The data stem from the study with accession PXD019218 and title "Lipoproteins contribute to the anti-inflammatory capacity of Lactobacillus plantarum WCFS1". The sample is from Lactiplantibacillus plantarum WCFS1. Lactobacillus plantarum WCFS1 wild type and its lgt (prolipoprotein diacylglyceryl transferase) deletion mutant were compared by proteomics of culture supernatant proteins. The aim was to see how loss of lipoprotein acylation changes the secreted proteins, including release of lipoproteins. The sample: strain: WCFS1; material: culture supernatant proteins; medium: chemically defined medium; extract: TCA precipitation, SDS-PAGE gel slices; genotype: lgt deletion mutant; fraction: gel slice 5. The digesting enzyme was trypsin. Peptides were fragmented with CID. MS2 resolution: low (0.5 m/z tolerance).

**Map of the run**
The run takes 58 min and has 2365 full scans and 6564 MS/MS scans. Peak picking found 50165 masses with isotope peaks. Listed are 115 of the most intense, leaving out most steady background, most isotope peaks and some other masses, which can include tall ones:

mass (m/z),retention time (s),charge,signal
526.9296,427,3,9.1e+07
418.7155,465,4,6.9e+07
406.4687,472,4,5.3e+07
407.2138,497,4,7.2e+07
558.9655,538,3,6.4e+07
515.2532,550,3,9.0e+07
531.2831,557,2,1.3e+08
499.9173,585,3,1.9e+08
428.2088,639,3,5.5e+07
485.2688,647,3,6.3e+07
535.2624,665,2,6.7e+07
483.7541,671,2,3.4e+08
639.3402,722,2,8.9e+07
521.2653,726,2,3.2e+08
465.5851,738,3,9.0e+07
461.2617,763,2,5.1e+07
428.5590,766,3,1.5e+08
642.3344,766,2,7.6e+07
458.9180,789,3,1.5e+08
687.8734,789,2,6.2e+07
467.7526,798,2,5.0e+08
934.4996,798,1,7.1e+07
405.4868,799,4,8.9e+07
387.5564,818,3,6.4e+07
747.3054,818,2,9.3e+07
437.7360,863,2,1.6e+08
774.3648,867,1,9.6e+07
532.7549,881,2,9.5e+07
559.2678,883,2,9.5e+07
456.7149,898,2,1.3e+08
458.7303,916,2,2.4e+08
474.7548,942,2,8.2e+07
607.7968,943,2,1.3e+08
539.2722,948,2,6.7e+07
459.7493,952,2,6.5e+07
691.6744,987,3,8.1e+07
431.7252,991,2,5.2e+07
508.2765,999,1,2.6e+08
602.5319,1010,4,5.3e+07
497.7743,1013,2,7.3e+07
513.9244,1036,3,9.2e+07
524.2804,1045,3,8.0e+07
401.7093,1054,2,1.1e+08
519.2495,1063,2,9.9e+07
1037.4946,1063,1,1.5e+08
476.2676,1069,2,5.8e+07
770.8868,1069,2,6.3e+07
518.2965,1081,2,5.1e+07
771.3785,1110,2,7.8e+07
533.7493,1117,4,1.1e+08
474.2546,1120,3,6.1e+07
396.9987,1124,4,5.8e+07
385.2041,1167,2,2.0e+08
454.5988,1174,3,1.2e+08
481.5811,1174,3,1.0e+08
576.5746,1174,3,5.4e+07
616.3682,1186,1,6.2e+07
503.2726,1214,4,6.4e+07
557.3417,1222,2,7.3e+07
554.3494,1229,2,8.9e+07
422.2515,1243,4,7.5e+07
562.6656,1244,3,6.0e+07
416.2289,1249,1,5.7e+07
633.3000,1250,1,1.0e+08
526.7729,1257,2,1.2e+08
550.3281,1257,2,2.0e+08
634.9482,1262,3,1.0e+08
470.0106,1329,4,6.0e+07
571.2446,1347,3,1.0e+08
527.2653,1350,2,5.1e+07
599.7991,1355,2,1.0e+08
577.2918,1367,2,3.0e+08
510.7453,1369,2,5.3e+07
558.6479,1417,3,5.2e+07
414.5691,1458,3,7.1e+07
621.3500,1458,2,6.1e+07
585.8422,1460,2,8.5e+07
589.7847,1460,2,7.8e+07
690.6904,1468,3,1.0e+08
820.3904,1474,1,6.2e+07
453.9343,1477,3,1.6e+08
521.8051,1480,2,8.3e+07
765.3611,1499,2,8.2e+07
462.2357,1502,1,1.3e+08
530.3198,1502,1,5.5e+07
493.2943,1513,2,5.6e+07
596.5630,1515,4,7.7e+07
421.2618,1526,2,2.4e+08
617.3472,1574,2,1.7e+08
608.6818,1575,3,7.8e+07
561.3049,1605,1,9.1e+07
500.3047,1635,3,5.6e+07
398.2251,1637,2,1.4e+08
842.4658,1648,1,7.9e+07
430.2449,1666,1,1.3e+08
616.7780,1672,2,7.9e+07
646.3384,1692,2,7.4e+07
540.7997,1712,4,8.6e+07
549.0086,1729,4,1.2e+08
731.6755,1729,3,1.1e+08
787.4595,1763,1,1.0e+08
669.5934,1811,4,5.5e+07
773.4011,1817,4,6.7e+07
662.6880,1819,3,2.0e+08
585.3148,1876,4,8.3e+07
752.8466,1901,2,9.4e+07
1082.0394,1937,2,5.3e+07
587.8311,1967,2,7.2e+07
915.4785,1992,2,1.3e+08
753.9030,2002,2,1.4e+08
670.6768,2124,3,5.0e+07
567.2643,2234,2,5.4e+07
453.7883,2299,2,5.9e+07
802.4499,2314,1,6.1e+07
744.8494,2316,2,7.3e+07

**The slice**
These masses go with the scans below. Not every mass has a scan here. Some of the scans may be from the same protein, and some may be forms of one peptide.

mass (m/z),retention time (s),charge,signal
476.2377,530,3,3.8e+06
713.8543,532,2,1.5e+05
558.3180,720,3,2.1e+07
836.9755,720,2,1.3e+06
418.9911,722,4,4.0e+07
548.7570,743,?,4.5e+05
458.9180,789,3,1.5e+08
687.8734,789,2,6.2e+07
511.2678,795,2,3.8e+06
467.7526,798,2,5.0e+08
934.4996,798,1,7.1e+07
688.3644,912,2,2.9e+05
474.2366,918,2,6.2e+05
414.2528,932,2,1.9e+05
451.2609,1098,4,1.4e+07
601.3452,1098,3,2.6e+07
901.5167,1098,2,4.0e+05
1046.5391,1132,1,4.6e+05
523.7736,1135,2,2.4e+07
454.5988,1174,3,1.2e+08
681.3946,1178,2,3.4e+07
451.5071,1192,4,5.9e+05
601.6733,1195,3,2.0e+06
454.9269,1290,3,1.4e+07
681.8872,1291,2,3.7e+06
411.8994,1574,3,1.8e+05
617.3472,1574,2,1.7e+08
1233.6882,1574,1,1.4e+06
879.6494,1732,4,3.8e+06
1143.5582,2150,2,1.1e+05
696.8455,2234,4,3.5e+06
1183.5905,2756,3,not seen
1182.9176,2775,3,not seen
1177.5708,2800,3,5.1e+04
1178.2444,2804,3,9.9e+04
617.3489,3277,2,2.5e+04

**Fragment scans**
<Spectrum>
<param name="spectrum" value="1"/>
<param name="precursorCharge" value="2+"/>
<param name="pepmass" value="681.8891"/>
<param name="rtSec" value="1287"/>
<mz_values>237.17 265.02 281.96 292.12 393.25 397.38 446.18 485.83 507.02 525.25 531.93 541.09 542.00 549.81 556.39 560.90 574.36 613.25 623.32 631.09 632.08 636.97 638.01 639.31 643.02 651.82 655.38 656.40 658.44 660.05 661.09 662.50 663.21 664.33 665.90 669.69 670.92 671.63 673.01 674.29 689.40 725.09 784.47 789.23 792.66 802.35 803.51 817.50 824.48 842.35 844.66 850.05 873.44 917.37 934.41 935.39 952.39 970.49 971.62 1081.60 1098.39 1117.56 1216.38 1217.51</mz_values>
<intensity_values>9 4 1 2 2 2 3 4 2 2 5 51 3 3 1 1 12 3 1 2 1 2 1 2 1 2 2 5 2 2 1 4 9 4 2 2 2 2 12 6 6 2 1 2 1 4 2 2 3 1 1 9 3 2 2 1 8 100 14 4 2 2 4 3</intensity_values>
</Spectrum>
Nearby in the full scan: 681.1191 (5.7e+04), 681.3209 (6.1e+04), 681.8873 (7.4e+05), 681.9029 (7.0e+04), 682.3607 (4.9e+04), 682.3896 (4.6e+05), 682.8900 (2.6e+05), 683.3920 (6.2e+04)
Interpretation: TYQPALN[Deamidated]KSLVK - near certain, 99%
What each peak is: 237.17 = a(2)+; 265.02 = b(2)+; 446.18 = y(4)+; 485.83 = y(9)++; 541.09 = y(10)-H2O++; 549.81 = y(10)++; 574.36 = y(5)+; 656.40 = b(6)-H2O+; 673.01 = precursor-H2O++; 674.29 = b(6)+; 689.40 = y(6)+; 789.23 = b(7)+; 802.35 = y(7)+; 803.51 = y(7)+ iso1; 873.44 = y(8)+; 952.39 = y(9)-H2O+; 970.49 = y(9)+; 971.62 = y(9)+ iso1; 1081.60 = y(10)-NH3+

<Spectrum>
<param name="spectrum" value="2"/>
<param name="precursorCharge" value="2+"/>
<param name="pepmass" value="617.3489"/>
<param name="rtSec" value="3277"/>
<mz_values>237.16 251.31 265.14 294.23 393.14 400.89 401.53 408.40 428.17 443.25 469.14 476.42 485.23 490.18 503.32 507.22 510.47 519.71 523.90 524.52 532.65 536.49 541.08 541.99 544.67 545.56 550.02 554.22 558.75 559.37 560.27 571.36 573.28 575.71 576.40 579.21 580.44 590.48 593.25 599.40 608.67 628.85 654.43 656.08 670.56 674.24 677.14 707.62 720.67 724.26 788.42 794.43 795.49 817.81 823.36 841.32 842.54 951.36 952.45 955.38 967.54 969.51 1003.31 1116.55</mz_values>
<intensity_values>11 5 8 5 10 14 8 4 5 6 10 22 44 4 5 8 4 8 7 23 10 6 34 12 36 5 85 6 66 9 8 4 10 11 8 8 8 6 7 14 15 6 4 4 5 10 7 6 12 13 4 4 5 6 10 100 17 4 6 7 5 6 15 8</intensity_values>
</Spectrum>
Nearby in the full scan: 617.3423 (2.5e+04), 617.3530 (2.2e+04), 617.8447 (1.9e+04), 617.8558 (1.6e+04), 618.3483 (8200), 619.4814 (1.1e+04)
Compared with scan 1, the neutral mass is about 129.08 Da lighter. Recurring here: scan 1's b(2)+ and b(6)+. Shifted by that mass, divided by the ion's charge: that scan's y(9)+ to 841.32 (y(8)+ here), y(10)++ to 485.23 (y(9)++ here).
Interpretation: TYQPALNKSLV - near certain, 99%
What each peak is: 237.16 = a(2)+; 265.14 = b(2)+; 393.14 = b(3)+; 428.17 = y(4)-H2O+; 485.23 = y(9)++; 490.18 = b(4)+; 558.75 = b(10)++; 674.24 = b(6)+; 788.42 = b(7)+; 823.36 = y(8)-H2O+; 841.32 = y(8)+; 951.36 = y(9)-H2O+; 952.45 = y(9)-NH3+; 969.51 = y(9)+; 1003.31 = b(9)+; 1116.55 = b(10)+

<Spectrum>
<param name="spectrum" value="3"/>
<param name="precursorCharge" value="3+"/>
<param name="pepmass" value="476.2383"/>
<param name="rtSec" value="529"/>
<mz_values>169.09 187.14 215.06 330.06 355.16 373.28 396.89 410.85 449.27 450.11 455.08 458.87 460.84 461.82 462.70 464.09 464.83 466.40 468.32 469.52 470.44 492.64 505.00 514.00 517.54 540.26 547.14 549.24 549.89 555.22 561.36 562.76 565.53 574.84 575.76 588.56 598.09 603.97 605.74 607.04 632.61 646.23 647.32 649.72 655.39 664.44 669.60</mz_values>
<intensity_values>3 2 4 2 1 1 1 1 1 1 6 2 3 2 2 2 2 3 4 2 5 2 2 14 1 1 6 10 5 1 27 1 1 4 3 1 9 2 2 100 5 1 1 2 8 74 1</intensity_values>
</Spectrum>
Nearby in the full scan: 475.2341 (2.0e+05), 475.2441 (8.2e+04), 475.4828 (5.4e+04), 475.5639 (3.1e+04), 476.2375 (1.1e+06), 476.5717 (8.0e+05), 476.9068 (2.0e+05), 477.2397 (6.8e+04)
Interpretation: VDDAAYNKQM[Oxidation]KK - near certain, 98%
What each peak is: 187.14 = a(2)+; 215.06 = b(2)+; 514.00 = y(8)++; 549.24 = y(9)++; 598.09 = y(10)-H2O++; 607.04 = y(10)++; 655.39 = y(11)-H2O++; 664.44 = y(11)++

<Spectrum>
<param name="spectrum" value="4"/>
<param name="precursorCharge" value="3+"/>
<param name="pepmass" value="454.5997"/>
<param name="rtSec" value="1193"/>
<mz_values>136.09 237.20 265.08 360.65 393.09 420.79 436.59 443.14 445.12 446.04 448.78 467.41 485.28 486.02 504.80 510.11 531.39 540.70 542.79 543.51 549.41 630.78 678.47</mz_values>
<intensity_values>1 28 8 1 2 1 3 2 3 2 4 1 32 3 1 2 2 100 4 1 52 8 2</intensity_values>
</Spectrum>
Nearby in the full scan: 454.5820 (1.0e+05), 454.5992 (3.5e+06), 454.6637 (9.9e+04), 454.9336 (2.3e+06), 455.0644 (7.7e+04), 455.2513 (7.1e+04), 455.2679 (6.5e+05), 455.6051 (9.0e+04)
Interpretation: TYQPALNKSLVK - very likely, 90%
What each peak is: 237.20 = a(2)+; 265.08 = b(2)+; 436.59 = y(8)++; 448.78 = precursor-H2O+++; 485.28 = y(9)++; 549.41 = y(10)++; 630.78 = y(11)++

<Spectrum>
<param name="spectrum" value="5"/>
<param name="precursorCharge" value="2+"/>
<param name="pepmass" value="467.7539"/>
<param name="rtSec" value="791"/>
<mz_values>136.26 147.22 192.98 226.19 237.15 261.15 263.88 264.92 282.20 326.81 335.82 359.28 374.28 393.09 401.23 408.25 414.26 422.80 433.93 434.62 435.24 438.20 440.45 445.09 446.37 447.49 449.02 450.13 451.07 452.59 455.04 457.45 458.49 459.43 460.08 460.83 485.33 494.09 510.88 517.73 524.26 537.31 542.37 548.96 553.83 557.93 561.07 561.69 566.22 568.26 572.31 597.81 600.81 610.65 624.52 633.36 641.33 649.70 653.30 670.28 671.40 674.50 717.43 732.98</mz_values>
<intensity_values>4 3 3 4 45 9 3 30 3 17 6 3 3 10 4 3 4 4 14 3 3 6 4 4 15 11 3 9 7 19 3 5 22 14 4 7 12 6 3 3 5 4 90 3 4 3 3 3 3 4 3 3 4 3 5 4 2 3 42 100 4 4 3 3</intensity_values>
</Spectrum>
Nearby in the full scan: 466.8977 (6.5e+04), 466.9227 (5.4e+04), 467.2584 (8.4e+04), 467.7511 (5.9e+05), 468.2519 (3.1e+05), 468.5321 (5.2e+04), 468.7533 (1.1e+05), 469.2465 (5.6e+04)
Relative to scan 2, the neutral mass is about 299.19 Da lighter. Shared peaks include scan 2's b(2)+ and b(3)+. Moved by the same mass: that scan's y(8)+ to 542.37 (y(5)+ here), y(9)+ to 670.28 (y(6)+ here).
Interpretation: TYQPALNK - near certain, 99%
What each peak is: 237.15 = a(2)+; 261.15 = y(2)+; 264.92 = b(2)+; 374.28 = y(3)+; 393.09 = b(3)+; 458.49 = precursor-H2O++; 542.37 = y(5)+; 561.07 = b(5)+; 653.30 = y(6)-NH3+; 670.28 = y(6)+; 671.40 = y(6)+ iso1

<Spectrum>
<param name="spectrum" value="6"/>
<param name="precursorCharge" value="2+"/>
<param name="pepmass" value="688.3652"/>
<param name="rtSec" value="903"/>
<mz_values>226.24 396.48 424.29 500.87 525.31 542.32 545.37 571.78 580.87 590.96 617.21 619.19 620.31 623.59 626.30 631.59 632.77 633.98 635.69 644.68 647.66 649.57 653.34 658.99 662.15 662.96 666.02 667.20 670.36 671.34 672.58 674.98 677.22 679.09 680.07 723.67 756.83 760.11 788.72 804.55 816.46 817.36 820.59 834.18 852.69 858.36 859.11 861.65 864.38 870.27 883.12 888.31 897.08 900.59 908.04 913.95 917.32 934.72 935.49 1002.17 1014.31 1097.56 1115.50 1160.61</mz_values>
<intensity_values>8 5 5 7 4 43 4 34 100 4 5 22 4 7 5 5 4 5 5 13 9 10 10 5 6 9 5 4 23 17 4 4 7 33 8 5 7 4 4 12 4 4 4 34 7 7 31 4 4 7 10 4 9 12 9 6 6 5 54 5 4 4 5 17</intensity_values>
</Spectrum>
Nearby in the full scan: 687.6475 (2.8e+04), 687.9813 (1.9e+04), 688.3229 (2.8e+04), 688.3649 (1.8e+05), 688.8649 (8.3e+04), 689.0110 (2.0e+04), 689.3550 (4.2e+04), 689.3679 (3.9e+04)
Interpretation: TNPKTYQ[Deamidated]PALNK - very likely, 85%
What each peak is: 424.29 = b(4)-NH3+; 542.32 = y(5)+; 571.78 = y(10)-H2O++; 580.87 = y(10)++; 653.34 = y(6)-H2O+; 671.34 = y(6)+; 679.09 = precursor-H2O++; 935.49 = y(8)+; 1097.56 = b(10)-H2O+; 1115.50 = b(10)+; 1160.61 = y(10)+

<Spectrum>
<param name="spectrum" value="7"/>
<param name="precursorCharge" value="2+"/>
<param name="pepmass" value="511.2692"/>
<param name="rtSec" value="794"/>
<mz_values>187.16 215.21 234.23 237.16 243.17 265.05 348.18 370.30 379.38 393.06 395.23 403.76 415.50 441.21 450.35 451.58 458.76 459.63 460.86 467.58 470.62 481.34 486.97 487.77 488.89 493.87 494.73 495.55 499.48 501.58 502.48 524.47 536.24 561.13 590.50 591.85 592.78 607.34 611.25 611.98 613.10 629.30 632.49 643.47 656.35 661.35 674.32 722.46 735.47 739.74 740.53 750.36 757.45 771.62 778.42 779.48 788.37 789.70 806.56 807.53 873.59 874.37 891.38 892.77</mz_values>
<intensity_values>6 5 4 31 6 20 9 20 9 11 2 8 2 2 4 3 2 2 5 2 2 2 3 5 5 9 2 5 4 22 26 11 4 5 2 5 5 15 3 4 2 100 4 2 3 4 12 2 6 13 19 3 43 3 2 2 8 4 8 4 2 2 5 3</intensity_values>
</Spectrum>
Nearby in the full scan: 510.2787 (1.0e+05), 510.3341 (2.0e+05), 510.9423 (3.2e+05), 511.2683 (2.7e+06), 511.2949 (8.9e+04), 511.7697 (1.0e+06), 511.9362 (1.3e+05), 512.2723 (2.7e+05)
Compared with scan 5, the neutral mass is about 87.03 Da heavier. Shared peaks include scan 5's b(2)+, b(3)+ and b(5)+. Moved by the same mass: scan 5's y(2)+ to 348.18 (y(3)+ here), y(5)+ to 629.30 (y(6)+ here), y(6)+ to 757.45 (y(7)+ here).
Interpretation: TYQPALNKS - near certain, 99%
What each peak is: 234.23 = y(2)+; 237.16 = a(2)+; 265.05 = b(2)+; 348.18 = y(3)+; 370.30 = y(7)-H2O++; 379.38 = y(7)++; 393.06 = b(3)+; 502.48 = precursor-H2O++; 561.13 = b(5)+; 611.25 = y(6)-H2O+; 629.30 = y(6)+; 656.35 = b(6)-H2O+; 674.32 = b(6)+; 757.45 = y(7)+; 788.37 = b(7)+

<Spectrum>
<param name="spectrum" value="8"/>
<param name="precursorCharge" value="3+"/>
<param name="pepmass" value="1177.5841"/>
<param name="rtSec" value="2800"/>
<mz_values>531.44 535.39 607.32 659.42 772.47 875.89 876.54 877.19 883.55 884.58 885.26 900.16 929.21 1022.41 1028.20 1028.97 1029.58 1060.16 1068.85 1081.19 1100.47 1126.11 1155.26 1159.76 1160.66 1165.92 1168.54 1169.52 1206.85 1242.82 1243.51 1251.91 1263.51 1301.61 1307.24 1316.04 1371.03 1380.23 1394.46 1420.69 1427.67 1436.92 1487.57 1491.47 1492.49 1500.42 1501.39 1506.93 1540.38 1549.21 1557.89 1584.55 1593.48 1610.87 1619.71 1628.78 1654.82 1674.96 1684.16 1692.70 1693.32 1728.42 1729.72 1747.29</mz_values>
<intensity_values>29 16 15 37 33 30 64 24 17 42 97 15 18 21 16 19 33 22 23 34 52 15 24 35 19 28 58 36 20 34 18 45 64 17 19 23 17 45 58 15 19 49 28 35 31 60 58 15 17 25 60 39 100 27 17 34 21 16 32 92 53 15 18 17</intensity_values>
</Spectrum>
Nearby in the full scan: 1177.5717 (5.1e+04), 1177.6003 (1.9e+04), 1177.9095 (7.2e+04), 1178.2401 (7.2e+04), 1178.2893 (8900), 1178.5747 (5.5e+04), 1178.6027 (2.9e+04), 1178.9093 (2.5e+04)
Interpretation: SSDPTKVDVVTGATESSNTFIMYAEQLQNAAQK - near certain, 99%
What each peak is: 531.44 = y(5)+; 659.42 = y(6)+; 772.47 = y(7)+; 900.16 = y(8)+; 929.21 = b(9)+; 1022.41 = y(18)++; 1028.20 = b(10)+; 1029.58 = y(9)+; 1060.16 = b(21)-H2O++; 1068.85 = b(21)++; 1081.19 = y(30)+++; 1100.47 = y(10)+; 1168.54 = b(12)-H2O+; 1169.52 = b(12)-H2O+ iso1; 1251.91 = y(23)++ or b(24)++; 1263.51 = y(11)+; 1301.61 = y(24)++; 1307.24 = b(25)-H2O++; 1316.04 = b(25)++; 1371.03 = b(26)-H2O++; 1380.23 = b(26)++; 1394.46 = y(12)+; 1427.67 = b(27)-H2O++; 1436.92 = b(27)++; 1487.57 = b(15)+; 1500.42 = b(28)++; 1549.21 = b(29)-NH3++ or b(29)-H2O++; 1557.89 = b(29)++; 1593.48 = b(30)++; 1619.71 = b(31)-H2O++; 1628.78 = b(31)++; 1654.82 = y(14)+; 1692.70 = b(32)++

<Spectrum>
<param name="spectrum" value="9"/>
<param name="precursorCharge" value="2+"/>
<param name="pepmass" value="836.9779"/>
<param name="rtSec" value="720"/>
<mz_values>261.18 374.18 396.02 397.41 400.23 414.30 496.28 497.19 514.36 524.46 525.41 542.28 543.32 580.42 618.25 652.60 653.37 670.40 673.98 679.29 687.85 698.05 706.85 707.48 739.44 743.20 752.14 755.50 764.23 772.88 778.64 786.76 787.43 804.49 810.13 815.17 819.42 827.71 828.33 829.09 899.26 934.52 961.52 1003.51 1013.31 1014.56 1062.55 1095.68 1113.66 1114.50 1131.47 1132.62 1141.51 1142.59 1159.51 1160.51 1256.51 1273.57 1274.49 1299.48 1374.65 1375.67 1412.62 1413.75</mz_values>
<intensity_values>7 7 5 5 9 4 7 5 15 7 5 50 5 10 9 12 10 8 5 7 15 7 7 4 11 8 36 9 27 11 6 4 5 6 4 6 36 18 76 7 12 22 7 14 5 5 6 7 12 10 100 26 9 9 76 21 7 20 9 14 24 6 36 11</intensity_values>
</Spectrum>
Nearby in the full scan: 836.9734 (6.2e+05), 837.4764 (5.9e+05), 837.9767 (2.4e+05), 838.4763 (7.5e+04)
Relative to scan 5, this peptide measures about 738.45 Da heavier. Recurring here: scan 5's y(2)+, y(3)+, y(5)+ and y(6)+. Moved by the same mass: scan 5's b(2)+ to 1003.51 (b(9)+ here), b(3)+ to 1131.47 (b(10)+ here), b(5)+ to 1299.48 (b(12)+ here).
Interpretation: VAKTNPKTYQPALNK - near certain, 99%
What each peak is: 261.18 = y(2)+; 374.18 = y(3)+; 400.23 = b(4)+; 496.28 = b(5)-H2O+; 514.36 = b(5)+; 542.28 = y(5)+; 543.32 = y(5)+ iso1; 580.42 = y(10)++; 670.40 = y(6)+; 687.85 = y(12)++; 739.44 = b(7)+; 752.14 = y(13)++; 787.43 = y(14)++; 828.33 = precursor-H2O++; 934.52 = y(8)+; 1003.51 = b(9)+; 1062.55 = y(9)+; 1113.66 = b(10)-H2O+; 1131.47 = b(10)+; 1132.62 = b(10)+ iso1; 1141.51 = y(10)-H2O+; 1142.59 = y(10)-NH3+; 1159.51 = y(10)+; 1160.51 = y(10)+ iso1; 1256.51 = y(11)-NH3+; 1273.57 = y(11)+; 1274.49 = y(11)+ iso1; 1299.48 = b(12)+; 1374.65 = y(12)+; 1375.67 = y(12)+ iso1; 1412.62 = b(13)+; 1413.75 = b(13)+ iso1

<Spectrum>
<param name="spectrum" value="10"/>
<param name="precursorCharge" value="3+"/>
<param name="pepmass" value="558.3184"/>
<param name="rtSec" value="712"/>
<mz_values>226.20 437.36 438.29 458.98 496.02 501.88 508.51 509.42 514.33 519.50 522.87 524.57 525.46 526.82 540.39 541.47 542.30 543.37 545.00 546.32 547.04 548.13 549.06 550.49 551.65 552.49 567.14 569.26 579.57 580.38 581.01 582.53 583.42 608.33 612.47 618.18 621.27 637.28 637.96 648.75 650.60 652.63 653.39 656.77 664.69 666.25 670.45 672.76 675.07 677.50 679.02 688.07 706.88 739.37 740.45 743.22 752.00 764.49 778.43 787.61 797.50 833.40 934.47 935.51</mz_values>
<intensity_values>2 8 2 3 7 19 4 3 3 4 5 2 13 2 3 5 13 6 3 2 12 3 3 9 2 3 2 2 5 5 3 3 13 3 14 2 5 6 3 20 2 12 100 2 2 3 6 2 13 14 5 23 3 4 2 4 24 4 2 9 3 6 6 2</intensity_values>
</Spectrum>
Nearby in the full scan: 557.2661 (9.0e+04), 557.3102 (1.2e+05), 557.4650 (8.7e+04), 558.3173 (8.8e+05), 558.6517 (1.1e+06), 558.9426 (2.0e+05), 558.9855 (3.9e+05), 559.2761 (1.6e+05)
The same neutral mass as scan 9, at another charge and at about the same time. The peaks in common include scan 9's b(7)+, y(5)+, y(6)+, y(8)+, y(10)++, y(12)++, y(13)++ and y(14)++.
Interpretation: VAKTNPKTYQPALNK - near certain, 99%
What each peak is: 501.88 = y(13)+++; 514.33 = b(5)+; 525.46 = y(14)+++ or y(5)-NH3+; 542.30 = y(5)+; 543.37 = y(5)+ iso1; 580.38 = y(10)++; 583.42 = a(6)+; 637.28 = y(11)++; 653.39 = y(6)-NH3+; 670.45 = y(6)+; 688.07 = y(12)++; 706.88 = b(13)++; 739.37 = b(7)+; 740.45 = b(7)+ iso1; 752.00 = y(13)++; 787.61 = y(14)++; 833.40 = y(7)+; 934.47 = y(8)+; 935.51 = y(8)+ iso1

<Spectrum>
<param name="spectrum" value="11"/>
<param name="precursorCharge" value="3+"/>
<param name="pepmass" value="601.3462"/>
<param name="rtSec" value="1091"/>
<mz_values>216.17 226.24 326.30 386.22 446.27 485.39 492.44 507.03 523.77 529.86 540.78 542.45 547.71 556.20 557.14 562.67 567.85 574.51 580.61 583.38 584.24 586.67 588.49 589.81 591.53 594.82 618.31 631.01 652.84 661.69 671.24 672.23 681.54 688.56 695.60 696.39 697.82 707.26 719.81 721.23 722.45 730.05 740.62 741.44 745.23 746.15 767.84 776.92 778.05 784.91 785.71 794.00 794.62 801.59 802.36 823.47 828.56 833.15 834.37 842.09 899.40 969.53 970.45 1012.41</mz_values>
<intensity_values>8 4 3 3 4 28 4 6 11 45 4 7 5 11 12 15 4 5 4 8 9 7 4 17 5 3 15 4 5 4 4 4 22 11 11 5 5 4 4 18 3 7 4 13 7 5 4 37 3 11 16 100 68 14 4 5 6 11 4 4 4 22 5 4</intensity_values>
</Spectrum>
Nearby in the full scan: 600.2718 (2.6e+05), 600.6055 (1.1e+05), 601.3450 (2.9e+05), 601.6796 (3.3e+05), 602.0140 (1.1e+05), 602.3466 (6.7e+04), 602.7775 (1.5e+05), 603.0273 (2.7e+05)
Against scan 1, the neutral mass is about 439.25 Da heavier. The peaks in common include that scan's y(4)+, y(5)+ and y(9)++.
Interpretation: TNPKTYQPALNKSLVK - near certain, 99%
What each peak is: 216.17 = b(2)+; 446.27 = y(4)+; 485.39 = y(9)++; 529.86 = y(14)+++; 542.45 = b(5)+; 574.51 = y(5)+; 631.01 = y(11)++; 681.54 = y(12)++; 688.56 = y(6)+; 794.00 = y(14)++; 801.59 = y(7)+; 828.56 = b(15)++; 969.53 = y(9)+; 970.45 = y(9)+ iso1

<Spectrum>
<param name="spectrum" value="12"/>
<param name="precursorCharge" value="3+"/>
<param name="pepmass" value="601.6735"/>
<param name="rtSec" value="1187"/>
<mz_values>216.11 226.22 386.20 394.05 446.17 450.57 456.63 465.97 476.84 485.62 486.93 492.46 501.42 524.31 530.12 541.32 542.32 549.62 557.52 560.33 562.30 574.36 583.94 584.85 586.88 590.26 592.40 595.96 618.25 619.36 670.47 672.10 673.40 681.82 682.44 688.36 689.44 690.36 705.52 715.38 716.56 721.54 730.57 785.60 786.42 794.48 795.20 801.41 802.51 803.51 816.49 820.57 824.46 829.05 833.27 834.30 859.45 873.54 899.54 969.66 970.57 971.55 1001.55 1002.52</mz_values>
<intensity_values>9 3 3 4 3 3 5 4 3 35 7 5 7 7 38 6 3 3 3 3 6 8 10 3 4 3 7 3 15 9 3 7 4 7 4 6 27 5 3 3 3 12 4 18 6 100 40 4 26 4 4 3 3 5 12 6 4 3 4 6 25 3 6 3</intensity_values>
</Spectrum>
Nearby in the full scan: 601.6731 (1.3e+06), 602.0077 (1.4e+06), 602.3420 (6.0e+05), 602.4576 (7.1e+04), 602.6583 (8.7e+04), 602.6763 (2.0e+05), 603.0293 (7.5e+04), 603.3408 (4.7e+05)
Relative to scan 11, the neutral mass is about 0.98 Da heavier. Shared peaks include scan 11's b(2)+, b(15)++, y(5)+, y(9)++, y(14)++ and y(14)+++.
Interpretation: TNPKTYQPALN[Deamidated]KSLVK - very likely, 95%
What each peak is: 216.11 = b(2)+; 485.62 = y(9)++; 501.42 = b(9)++; 530.12 = y(14)+++; 574.36 = y(5)+; 688.36 = b(6)-NH3+; 689.44 = y(6)+; 690.36 = y(6)+ iso1; 785.60 = y(14)-H2O++ or y(7)-NH3+; 794.48 = y(14)++; 802.51 = y(7)+; 803.51 = y(7)+ iso1; 829.05 = b(15)++; 833.27 = b(7)+; 834.30 = b(7)+ iso1; 873.54 = y(8)+; 970.57 = y(9)+; 971.55 = y(9)+ iso1; 1001.55 = b(9)+; 1002.52 = b(9)+ iso1

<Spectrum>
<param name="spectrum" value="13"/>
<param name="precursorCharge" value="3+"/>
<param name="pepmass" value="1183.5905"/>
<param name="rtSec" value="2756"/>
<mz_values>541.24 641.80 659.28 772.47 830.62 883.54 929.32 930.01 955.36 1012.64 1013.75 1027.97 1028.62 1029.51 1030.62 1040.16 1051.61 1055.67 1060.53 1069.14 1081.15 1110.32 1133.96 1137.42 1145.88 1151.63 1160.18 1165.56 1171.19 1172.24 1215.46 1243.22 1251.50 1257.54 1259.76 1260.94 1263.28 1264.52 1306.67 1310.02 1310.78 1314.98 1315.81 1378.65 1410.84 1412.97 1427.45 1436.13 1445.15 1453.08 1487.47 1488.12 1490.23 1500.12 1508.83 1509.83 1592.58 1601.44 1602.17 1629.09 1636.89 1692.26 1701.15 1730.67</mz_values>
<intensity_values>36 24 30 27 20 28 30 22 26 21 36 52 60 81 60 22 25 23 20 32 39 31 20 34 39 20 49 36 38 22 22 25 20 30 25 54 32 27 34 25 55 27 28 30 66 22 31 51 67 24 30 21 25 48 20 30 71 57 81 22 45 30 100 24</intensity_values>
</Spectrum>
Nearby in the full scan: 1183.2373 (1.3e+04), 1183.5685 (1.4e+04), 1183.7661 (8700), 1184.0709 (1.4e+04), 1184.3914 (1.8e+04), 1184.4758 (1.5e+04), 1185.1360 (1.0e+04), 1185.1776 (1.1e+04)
Interpretation: SSDPTKVDVVTGATESSNTFIM[Oxidation]YAEQLQNAAQK with an M+2 precursor - likely, 80% / SSDPTKVDVVTGATESSN[Deamidated]TFIM[Oxidation]YAEQLQNAAQK with an M+1 precursor - long shot, 15%
What each peak is for the leading candidate: 659.28 = y(6)+; 772.47 = y(7)+; 830.62 = b(8)+; 883.54 = y(8)-NH3+; 930.01 = b(19)-H2O++; 1012.64 = b(20)++ or y(9)-NH3+; 1028.62 = b(10)+; 1029.51 = y(9)+; 1069.14 = b(21)++; 1145.88 = y(20)++; 1257.54 = b(13)+; 1259.76 = b(24)++; 1310.02 = y(24)++; 1410.84 = y(12)+; 1445.15 = b(27)++; 1508.83 = b(28)++; 1601.44 = b(30)++; 1636.89 = b(31)++; 1692.26 = b(32)-H2O++ or b(32)-NH3++; 1701.15 = b(32)++; 1730.67 = y(32)++

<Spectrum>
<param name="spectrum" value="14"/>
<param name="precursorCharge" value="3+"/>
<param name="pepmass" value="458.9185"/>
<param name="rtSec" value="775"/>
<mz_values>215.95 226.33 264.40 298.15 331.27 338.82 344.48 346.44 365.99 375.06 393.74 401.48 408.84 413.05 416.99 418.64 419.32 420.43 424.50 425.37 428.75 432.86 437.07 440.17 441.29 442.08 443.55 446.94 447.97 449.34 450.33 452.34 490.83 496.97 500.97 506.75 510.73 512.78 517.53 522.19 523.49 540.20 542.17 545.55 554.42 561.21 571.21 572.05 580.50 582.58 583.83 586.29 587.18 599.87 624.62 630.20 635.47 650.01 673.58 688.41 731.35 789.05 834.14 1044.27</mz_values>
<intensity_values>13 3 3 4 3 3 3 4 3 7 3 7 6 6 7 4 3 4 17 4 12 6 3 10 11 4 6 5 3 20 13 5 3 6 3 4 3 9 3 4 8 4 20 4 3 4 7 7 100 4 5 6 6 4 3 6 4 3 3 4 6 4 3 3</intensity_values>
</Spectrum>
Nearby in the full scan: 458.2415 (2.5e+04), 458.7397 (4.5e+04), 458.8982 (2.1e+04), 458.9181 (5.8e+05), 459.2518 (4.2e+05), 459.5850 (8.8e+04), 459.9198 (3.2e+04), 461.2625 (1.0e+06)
Against scan 10, this peptide measures about 298.20 Da lighter. The peaks in common include scan 10's y(10)++. Shifted by that mass: scan 10's b(5)+ to 215.95 (b(2)+ here), b(7)+ to 441.29 (b(4)+ here).
Interpretation: TNPKTYQPALNK - likely, 75%
What each peak is: 215.95 = b(2)+; 441.29 = b(4)+; 542.17 = y(5)+ or b(5)+; 580.50 = y(10)++

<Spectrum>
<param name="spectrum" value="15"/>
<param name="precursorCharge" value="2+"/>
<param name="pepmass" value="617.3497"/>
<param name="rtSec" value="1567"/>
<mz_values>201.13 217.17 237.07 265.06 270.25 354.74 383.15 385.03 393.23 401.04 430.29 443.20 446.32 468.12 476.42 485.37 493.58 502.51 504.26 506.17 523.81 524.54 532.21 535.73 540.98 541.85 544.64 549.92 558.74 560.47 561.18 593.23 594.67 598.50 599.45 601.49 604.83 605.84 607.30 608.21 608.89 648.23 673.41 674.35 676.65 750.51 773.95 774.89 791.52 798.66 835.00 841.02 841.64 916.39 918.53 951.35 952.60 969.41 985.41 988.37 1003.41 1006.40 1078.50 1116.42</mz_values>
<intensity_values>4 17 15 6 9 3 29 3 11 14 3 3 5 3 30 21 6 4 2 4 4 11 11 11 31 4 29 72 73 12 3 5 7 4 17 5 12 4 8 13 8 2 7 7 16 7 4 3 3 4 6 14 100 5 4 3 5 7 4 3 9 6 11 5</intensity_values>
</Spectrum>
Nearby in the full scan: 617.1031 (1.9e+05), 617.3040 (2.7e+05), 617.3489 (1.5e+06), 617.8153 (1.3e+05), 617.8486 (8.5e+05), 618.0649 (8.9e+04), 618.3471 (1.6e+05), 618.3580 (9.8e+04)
The same precursor as scan 2, but 28 min earlier. The peaks in common include scan 2's b(2)+, b(3)+, b(9)+, b(10)++, y(8)+ and y(9)++.
Interpretation: TYQPALNKSLV - near certain, 99%
What each peak is: 237.07 = a(2)+; 265.06 = b(2)+; 393.23 = b(3)+; 446.32 = y(4)+; 476.42 = y(9)-H2O++; 485.37 = y(9)++; 549.92 = b(10)-H2O++; 558.74 = b(10)++; 560.47 = y(5)+; 561.18 = b(5)+; 608.21 = precursor-H2O++; 673.41 = y(6)+; 841.64 = y(8)+; 916.39 = b(8)+; 952.60 = y(9)-NH3+; 985.41 = b(9)-H2O+; 1003.41 = b(9)+

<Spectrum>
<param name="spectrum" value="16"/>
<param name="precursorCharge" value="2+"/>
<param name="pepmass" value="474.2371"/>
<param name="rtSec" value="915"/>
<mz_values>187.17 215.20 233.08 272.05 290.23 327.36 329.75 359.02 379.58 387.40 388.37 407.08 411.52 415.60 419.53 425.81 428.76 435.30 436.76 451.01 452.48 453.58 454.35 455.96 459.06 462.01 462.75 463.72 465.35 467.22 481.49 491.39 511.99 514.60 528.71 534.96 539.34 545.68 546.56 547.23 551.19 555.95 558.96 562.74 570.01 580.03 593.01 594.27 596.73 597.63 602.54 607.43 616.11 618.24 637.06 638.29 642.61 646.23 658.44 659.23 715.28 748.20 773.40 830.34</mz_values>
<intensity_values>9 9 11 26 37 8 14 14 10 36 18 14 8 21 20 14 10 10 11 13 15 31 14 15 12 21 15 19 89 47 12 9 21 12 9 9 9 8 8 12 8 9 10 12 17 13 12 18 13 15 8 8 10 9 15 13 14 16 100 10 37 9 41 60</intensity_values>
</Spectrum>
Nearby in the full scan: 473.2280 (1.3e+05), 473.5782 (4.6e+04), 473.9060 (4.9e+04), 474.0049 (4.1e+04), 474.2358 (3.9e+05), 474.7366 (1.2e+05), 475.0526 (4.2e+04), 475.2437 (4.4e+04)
Interpretation: SSDPTKVDV - near certain, 98%
What each peak is: 233.08 = y(2)+; 272.05 = b(3)-H2O+; 290.23 = b(3)+; 387.40 = y(7)++ or b(4)+; 465.35 = precursor-H2O++; 658.44 = y(6)+; 715.28 = b(7)+; 773.40 = y(7)+; 830.34 = b(8)+

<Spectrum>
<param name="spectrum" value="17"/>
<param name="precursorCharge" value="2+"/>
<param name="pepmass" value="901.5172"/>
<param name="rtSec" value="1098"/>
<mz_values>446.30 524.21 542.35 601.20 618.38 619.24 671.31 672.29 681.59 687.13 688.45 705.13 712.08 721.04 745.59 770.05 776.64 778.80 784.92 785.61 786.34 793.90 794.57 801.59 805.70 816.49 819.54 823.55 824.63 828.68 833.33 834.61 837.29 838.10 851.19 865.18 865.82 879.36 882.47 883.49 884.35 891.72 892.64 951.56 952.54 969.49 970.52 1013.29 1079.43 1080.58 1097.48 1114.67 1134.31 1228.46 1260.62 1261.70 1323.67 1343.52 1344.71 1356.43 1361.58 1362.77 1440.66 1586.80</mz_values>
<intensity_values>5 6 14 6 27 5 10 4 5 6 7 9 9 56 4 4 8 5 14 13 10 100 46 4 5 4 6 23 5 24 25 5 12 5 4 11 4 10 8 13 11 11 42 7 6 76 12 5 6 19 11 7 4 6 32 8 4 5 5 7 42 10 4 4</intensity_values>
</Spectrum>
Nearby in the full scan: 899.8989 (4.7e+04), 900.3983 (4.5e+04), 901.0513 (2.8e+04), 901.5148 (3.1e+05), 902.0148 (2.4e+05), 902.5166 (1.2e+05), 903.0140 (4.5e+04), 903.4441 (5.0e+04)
Same neutral mass as scan 11, in a different charge state and at about the same time. Recurring here: that scan's b(5)+, b(15)++, y(4)+, y(6)+, y(7)+, y(9)+, y(12)++ and y(14)++.
Interpretation: TNPKTYQPALNKSLVK - near certain, 99%
What each peak is: 446.30 = y(4)+; 524.21 = b(5)-H2O+; 542.35 = b(5)+; 671.31 = y(6)-NH3+; 672.29 = y(6)-NH3+ iso1; 681.59 = y(12)++; 687.13 = b(6)-H2O+; 688.45 = y(6)+; 705.13 = b(6)+; 745.59 = y(13)++; 784.92 = y(14)-H2O++; 793.90 = y(14)++; 801.59 = y(7)+; 828.68 = b(15)++; 833.33 = b(7)+; 851.19 = y(15)++; 892.64 = precursor-H2O++; 951.56 = y(9)-H2O+; 969.49 = y(9)+; 970.52 = y(9)+ iso1; 1079.43 = y(10)-H2O+; 1080.58 = y(10)-NH3+; 1097.48 = y(10)+ or b(10)-NH3+; 1114.67 = b(10)+; 1228.46 = b(11)+; 1260.62 = y(11)+; 1261.70 = y(11)+ iso1; 1361.58 = y(12)+; 1362.77 = y(12)+ iso1; 1586.80 = y(14)+

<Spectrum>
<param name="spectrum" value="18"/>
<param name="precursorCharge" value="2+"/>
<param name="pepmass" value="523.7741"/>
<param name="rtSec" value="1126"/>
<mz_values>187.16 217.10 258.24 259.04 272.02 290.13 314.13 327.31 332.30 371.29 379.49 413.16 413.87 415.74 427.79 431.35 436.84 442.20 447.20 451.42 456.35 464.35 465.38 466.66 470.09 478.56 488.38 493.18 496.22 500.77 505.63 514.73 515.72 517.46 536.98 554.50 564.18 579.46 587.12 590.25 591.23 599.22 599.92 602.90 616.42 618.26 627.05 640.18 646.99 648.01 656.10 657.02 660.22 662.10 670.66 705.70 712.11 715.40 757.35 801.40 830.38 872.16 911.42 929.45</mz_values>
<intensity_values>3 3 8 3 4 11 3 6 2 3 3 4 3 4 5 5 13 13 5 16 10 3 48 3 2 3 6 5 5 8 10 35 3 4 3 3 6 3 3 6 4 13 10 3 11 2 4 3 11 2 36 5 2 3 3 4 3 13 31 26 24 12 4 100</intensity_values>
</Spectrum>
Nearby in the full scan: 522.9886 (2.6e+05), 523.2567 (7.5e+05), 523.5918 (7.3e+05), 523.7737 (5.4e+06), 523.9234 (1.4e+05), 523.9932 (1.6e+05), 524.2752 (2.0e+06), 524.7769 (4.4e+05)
Relative to scan 16, this peptide measures about 99.07 Da heavier. Shared peaks include that scan's b(3)+, b(7)+ and b(8)+. Shifted by that mass: that scan's y(2)+ to 332.30 (y(3)+ here), y(6)+ to 757.35 (y(7)+ here).
Interpretation: SSDPTKVDVV - near certain, 99%
What each peak is: 217.10 = y(2)+; 272.02 = b(3)-H2O+; 290.13 = b(3)+; 314.13 = y(3)-H2O+; 332.30 = y(3)+; 413.16 = y(4)-H2O+; 431.35 = y(4)+; 436.84 = y(8)++; 465.38 = b(9)++; 470.09 = b(5)-H2O+; 488.38 = b(5)+; 514.73 = precursor-H2O++; 599.22 = b(6)-NH3+; 616.42 = b(6)+; 715.40 = b(7)+; 757.35 = y(7)+; 830.38 = b(8)+; 911.42 = b(9)-H2O+; 929.45 = b(9)+

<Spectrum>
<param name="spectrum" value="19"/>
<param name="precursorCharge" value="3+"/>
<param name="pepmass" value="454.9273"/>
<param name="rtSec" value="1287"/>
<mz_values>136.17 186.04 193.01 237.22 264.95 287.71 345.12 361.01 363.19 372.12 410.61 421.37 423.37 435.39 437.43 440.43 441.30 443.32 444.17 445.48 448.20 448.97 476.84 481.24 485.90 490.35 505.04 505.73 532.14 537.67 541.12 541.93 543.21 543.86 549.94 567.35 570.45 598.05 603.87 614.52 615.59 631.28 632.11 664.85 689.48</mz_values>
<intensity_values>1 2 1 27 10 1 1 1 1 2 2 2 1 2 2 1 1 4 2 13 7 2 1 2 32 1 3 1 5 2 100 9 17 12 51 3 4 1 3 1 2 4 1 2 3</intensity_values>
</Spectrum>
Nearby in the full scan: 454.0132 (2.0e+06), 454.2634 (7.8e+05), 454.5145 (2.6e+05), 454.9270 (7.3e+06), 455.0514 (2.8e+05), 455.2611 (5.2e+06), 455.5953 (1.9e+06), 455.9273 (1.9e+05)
Same neutral mass as scan 1, in a different charge state and at about the same time. Shared peaks include scan 1's b(2)+, y(6)+, y(9)++ and y(10)++.
Interpretation: TYQPALN[Deamidated]KSLVK - very likely, 95%
What each peak is: 237.22 = a(2)+; 264.95 = b(2)+; 421.37 = y(11)+++; 485.90 = y(9)++; 541.12 = y(10)-H2O++; 543.21 = b(5)-H2O+; 549.94 = y(10)++; 631.28 = y(11)++; 689.48 = y(6)+

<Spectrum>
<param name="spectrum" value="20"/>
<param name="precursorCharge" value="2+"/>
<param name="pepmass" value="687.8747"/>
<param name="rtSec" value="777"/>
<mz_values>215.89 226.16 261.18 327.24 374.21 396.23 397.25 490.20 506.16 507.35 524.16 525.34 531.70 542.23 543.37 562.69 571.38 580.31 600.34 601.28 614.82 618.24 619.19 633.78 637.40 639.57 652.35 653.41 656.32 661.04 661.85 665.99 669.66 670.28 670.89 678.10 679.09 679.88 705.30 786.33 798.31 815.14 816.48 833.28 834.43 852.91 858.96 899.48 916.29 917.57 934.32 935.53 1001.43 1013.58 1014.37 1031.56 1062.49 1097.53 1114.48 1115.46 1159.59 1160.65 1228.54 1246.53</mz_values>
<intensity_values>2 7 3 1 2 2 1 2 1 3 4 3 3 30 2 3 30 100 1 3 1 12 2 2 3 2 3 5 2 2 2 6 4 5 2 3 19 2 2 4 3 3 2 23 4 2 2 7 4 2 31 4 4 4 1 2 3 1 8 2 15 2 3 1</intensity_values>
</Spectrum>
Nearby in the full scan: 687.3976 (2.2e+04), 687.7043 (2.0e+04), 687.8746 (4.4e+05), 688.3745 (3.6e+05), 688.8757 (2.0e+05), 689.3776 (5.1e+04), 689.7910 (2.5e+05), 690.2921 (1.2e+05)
Relative to scan 10, the neutral mass is about 298.20 Da lighter. The peaks in common include that scan's y(6)+, y(8)+, y(10)++ and y(11)++.
Interpretation: TNPKTYQPALNK - near certain, 99%
What each peak is: 261.18 = y(2)+; 374.21 = y(3)+; 524.16 = b(5)-H2O+; 531.70 = y(9)++; 542.23 = y(5)+ or b(5)+; 571.38 = y(10)-H2O++; 580.31 = y(10)++; 637.40 = y(11)++; 652.35 = y(6)-H2O+; 670.28 = y(6)+; 679.09 = precursor-H2O++; 705.30 = b(6)+; 833.28 = b(7)+ or y(7)+; 934.32 = y(8)+; 1001.43 = b(9)+; 1062.49 = y(9)+; 1114.48 = b(10)+; 1115.46 = b(10)+ iso1; 1159.59 = y(10)+; 1160.65 = y(10)+ iso1; 1228.54 = b(11)+

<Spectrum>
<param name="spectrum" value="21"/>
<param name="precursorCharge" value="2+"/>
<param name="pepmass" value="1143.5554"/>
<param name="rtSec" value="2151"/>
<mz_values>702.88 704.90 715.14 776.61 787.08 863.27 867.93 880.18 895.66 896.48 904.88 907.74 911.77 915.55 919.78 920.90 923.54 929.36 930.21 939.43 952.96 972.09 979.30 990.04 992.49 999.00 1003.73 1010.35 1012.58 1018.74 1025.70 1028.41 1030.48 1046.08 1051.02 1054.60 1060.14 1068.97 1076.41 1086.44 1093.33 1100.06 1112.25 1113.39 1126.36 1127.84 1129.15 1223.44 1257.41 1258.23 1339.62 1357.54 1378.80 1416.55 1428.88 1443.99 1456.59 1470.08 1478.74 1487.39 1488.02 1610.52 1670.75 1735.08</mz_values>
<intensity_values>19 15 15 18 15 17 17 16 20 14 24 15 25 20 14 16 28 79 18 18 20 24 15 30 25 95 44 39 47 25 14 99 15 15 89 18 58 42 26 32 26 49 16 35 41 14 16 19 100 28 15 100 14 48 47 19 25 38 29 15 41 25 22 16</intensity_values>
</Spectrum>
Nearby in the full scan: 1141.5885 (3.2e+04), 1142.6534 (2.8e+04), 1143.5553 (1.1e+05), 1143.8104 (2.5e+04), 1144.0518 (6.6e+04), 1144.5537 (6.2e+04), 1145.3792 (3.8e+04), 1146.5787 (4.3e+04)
Against scan 18, this peptide measures about 1239.56 Da heavier. The peaks in common include scan 18's b(7)+ and b(9)+. Shifted by that mass: scan 18's y(2)+ to 1456.59 (y(14)+ here), y(4)+ to 1670.75 (y(16)+ here).
Interpretation: SSDPTKVDVVTGATESSNTFIM - near certain, 99%
What each peak is: 715.14 = b(7)+; 929.36 = b(9)+; 930.21 = b(9)+ iso1; 999.00 = y(19)++; 1010.35 = b(10)-H2O+; 1012.58 = b(20)++; 1028.41 = b(10)+; 1068.97 = b(21)++; 1100.06 = y(21)++; 1257.41 = b(13)+; 1258.23 = b(13)+ iso1; 1339.62 = y(13)-H2O+; 1357.54 = y(13)+; 1456.59 = y(14)+; 1670.75 = y(16)+

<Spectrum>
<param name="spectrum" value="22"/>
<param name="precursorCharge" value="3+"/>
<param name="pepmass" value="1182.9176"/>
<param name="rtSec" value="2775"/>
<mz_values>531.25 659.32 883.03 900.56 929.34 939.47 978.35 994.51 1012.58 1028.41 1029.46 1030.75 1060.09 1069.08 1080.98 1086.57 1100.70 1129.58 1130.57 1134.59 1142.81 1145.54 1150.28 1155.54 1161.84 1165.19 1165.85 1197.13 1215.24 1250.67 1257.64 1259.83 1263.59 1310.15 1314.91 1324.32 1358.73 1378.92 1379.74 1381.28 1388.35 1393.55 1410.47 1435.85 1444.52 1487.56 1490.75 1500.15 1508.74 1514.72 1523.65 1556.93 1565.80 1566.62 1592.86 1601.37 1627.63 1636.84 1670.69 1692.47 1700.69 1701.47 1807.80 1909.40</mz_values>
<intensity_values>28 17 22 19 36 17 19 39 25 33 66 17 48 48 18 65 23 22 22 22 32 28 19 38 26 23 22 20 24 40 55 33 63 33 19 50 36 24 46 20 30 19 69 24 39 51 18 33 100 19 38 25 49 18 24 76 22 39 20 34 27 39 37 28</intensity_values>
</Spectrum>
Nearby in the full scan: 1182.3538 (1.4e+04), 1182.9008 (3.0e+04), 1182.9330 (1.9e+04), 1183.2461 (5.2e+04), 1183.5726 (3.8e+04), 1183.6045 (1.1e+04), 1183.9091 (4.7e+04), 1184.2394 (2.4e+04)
Compared with scan 8, this peptide measures about 16.00 Da heavier. The peaks in common include that scan's b(15)+, b(21)++, y(5)+, y(6)+, y(8)+, y(9)+, y(10)+ and y(11)+. Shifted by that mass, divided by the ion's charge: that scan's b(25)++ to 1324.32, b(26)++ to 1388.35, b(27)++ to 1444.52, b(28)++ to 1508.74, b(29)++ to 1565.80.
Interpretation: SSDPTKVDVVTGATESSNTFIM[Oxidation]YAEQLQNAAQK - very likely, 90%
What each peak is: 531.25 = y(5)+; 659.32 = y(6)+; 900.56 = y(8)+; 929.34 = b(9)+; 1012.58 = b(20)++; 1028.41 = b(10)+; 1029.46 = y(9)+; 1030.75 = y(18)++; 1060.09 = b(21)-H2O++; 1069.08 = b(21)++; 1100.70 = y(10)+; 1129.58 = b(11)+; 1142.81 = b(22)++; 1145.54 = y(20)++; 1215.24 = b(23)-H2O++; 1250.67 = b(24)-H2O++; 1257.64 = b(13)+; 1259.83 = b(24)++ or y(23)++; 1263.59 = y(11)+; 1324.32 = b(25)++; 1358.73 = b(14)+; 1388.35 = b(26)++; 1393.55 = y(12)-NH3+; 1410.47 = y(12)+; 1435.85 = b(27)-H2O++; 1444.52 = b(27)++; 1487.56 = b(15)+; 1508.74 = b(28)++; 1523.65 = y(13)+; 1556.93 = b(29)-H2O++; 1565.80 = b(29)++; 1601.37 = b(30)++; 1627.63 = b(31)-H2O++; 1636.84 = b(31)++; 1670.69 = y(14)+; 1700.69 = b(32)++

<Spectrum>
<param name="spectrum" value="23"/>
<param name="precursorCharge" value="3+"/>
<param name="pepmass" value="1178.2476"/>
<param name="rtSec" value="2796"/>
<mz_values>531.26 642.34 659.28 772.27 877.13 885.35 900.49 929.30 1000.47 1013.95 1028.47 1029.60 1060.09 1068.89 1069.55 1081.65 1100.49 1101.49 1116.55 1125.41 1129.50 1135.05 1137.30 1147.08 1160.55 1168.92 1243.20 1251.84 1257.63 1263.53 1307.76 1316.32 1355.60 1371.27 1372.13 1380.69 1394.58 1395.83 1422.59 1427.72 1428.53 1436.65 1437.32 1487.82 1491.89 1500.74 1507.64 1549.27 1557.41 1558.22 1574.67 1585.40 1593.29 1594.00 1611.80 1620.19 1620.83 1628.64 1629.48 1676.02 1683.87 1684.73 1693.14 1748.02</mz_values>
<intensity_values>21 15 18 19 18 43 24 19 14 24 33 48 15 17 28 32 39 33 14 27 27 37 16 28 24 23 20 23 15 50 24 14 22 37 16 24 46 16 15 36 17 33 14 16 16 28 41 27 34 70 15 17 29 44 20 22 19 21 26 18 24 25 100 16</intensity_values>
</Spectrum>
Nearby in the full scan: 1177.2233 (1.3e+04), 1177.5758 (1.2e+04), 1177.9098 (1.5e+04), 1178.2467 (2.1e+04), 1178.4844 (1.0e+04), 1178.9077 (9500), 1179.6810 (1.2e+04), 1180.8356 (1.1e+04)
Interpretation: SSDPTKVDVVTGATESSN[Deamidated]TFIMYAEQLQNAAQK with an M+1 precursor - likely, 65% / SSDPTKVDVVTGATESSNTFIMYAEQLQNAAQK with an M+2 precursor - long shot, 25%
What each peak is for the leading candidate: 531.26 = y(5)+; 642.34 = y(6)-NH3+; 659.28 = y(6)+; 772.27 = y(7)+; 900.49 = y(8)+; 929.30 = b(9)+; 1000.47 = a(10)+; 1013.95 = y(18)-H2O++; 1028.47 = b(10)+; 1029.60 = y(9)+; 1069.55 = b(21)++; 1081.65 = y(30)+++; 1100.49 = y(10)+; 1101.49 = y(10)+ iso1; 1129.50 = b(11)+; 1135.05 = b(22)++; 1243.20 = b(24)-H2O++; 1257.63 = b(13)+; 1263.53 = y(11)+; 1307.76 = b(25)-H2O++; 1380.69 = b(26)++; 1394.58 = y(12)+; 1437.32 = b(27)++; 1507.64 = y(13)+; 1549.27 = b(29)-H2O++; 1558.22 = b(29)++; 1574.67 = b(16)+; 1594.00 = b(30)++; 1620.19 = b(31)-H2O++; 1629.48 = b(31)++; 1693.14 = b(32)++

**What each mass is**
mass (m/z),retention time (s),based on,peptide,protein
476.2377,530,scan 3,VDDAAYNKQM[Oxidation]KK,"Lipoprotein, FMN-binding protein (F9UMN8)"
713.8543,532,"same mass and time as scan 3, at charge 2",VDDAAYNKQM[Oxidation]KK,"Lipoprotein, FMN-binding protein (F9UMN8)"
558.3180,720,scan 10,VAKTNPKTYQPALNK,"Lipoprotein, FMN-binding protein (F9UMN8)"
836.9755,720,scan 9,VAKTNPKTYQPALNK,"Lipoprotein, FMN-binding protein (F9UMN8)"
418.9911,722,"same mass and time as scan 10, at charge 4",VAKTNPKTYQPALNK,"Lipoprotein, FMN-binding protein (F9UMN8)"
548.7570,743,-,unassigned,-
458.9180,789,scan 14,TNPKTYQPALNK (uncertain),"Lipoprotein, FMN-binding protein (F9UMN8), if the peptide is right"
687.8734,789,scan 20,TNPKTYQPALNK,"Lipoprotein, FMN-binding protein (F9UMN8)"
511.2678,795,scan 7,TYQPALNKS,"Lipoprotein, FMN-binding protein (F9UMN8)"
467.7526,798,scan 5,TYQPALNK,"Lipoprotein, FMN-binding protein (F9UMN8)"
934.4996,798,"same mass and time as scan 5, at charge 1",TYQPALNK,"Lipoprotein, FMN-binding protein (F9UMN8)"
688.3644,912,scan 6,TNPKTYQ[Deamidated]PALNK,"Lipoprotein, FMN-binding protein (F9UMN8)"
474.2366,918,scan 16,SSDPTKVDV,"Lipoprotein, FMN-binding protein (F9UMN8)"
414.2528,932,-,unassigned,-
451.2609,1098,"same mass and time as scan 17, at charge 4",TNPKTYQPALNKSLVK,"Lipoprotein, FMN-binding protein (F9UMN8)"
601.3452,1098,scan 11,TNPKTYQPALNKSLVK,"Lipoprotein, FMN-binding protein (F9UMN8)"
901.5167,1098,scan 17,TNPKTYQPALNKSLVK,"Lipoprotein, FMN-binding protein (F9UMN8)"
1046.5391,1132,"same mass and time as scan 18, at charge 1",SSDPTKVDVV,"Lipoprotein, FMN-binding protein (F9UMN8)"
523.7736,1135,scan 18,SSDPTKVDVV,"Lipoprotein, FMN-binding protein (F9UMN8)"
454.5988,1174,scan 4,TYQPALNKSLVK,"Lipoprotein, FMN-binding protein (F9UMN8)"
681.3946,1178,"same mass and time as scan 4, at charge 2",TYQPALNKSLVK,"Lipoprotein, FMN-binding protein (F9UMN8)"
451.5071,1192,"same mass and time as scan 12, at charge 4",TNPKTYQPALN[Deamidated]KSLVK,"Lipoprotein, FMN-binding protein (F9UMN8)"
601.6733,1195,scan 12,TNPKTYQPALN[Deamidated]KSLVK,"Lipoprotein, FMN-binding protein (F9UMN8)"
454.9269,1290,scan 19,TYQPALN[Deamidated]KSLVK,"Lipoprotein, FMN-binding protein (F9UMN8)"
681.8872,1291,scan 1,TYQPALN[Deamidated]KSLVK,"Lipoprotein, FMN-binding protein (F9UMN8)"
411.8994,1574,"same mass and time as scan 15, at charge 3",TYQPALNKSLV,"Lipoprotein, FMN-binding protein (F9UMN8)"
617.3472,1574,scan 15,TYQPALNKSLV,"Lipoprotein, FMN-binding protein (F9UMN8)"
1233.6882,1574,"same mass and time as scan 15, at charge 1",TYQPALNKSLV,"Lipoprotein, FMN-binding protein (F9UMN8)"
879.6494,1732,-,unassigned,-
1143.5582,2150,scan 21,SSDPTKVDVVTGATESSNTFIM,"Lipoprotein, FMN-binding protein (F9UMN8)"
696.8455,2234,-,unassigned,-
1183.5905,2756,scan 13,SSDPTKVDVVTGATESSNTFIM[Oxidation]YAEQLQNAAQK with an M+2 precursor (uncertain),"Lipoprotein, FMN-binding protein (F9UMN8)"
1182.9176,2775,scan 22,SSDPTKVDVVTGATESSNTFIM[Oxidation]YAEQLQNAAQK,"Lipoprotein, FMN-binding protein (F9UMN8)"
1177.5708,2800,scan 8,SSDPTKVDVVTGATESSNTFIMYAEQLQNAAQK,"Lipoprotein, FMN-binding protein (F9UMN8)"
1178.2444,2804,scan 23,SSDPTKVDVVTGATESSN[Deamidated]TFIMYAEQLQNAAQK with an M+1 precursor (uncertain),"Lipoprotein, FMN-binding protein (F9UMN8)"
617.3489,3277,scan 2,TYQPALNKSLV,"Lipoprotein, FMN-binding protein (F9UMN8)"

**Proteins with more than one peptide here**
- Scans 1, 2, 3, 4, 5, 6, 7, 8, 9, 10, 11, 12, 13, 15, 16, 17, 18, 19, 20, 21, 22 and 23: 12 peptides of Lipoprotein, FMN-binding protein (lp_1070, F9UMN8). These scans cover residues 230-293 of its 308 residues. Scan 14 may belong here too.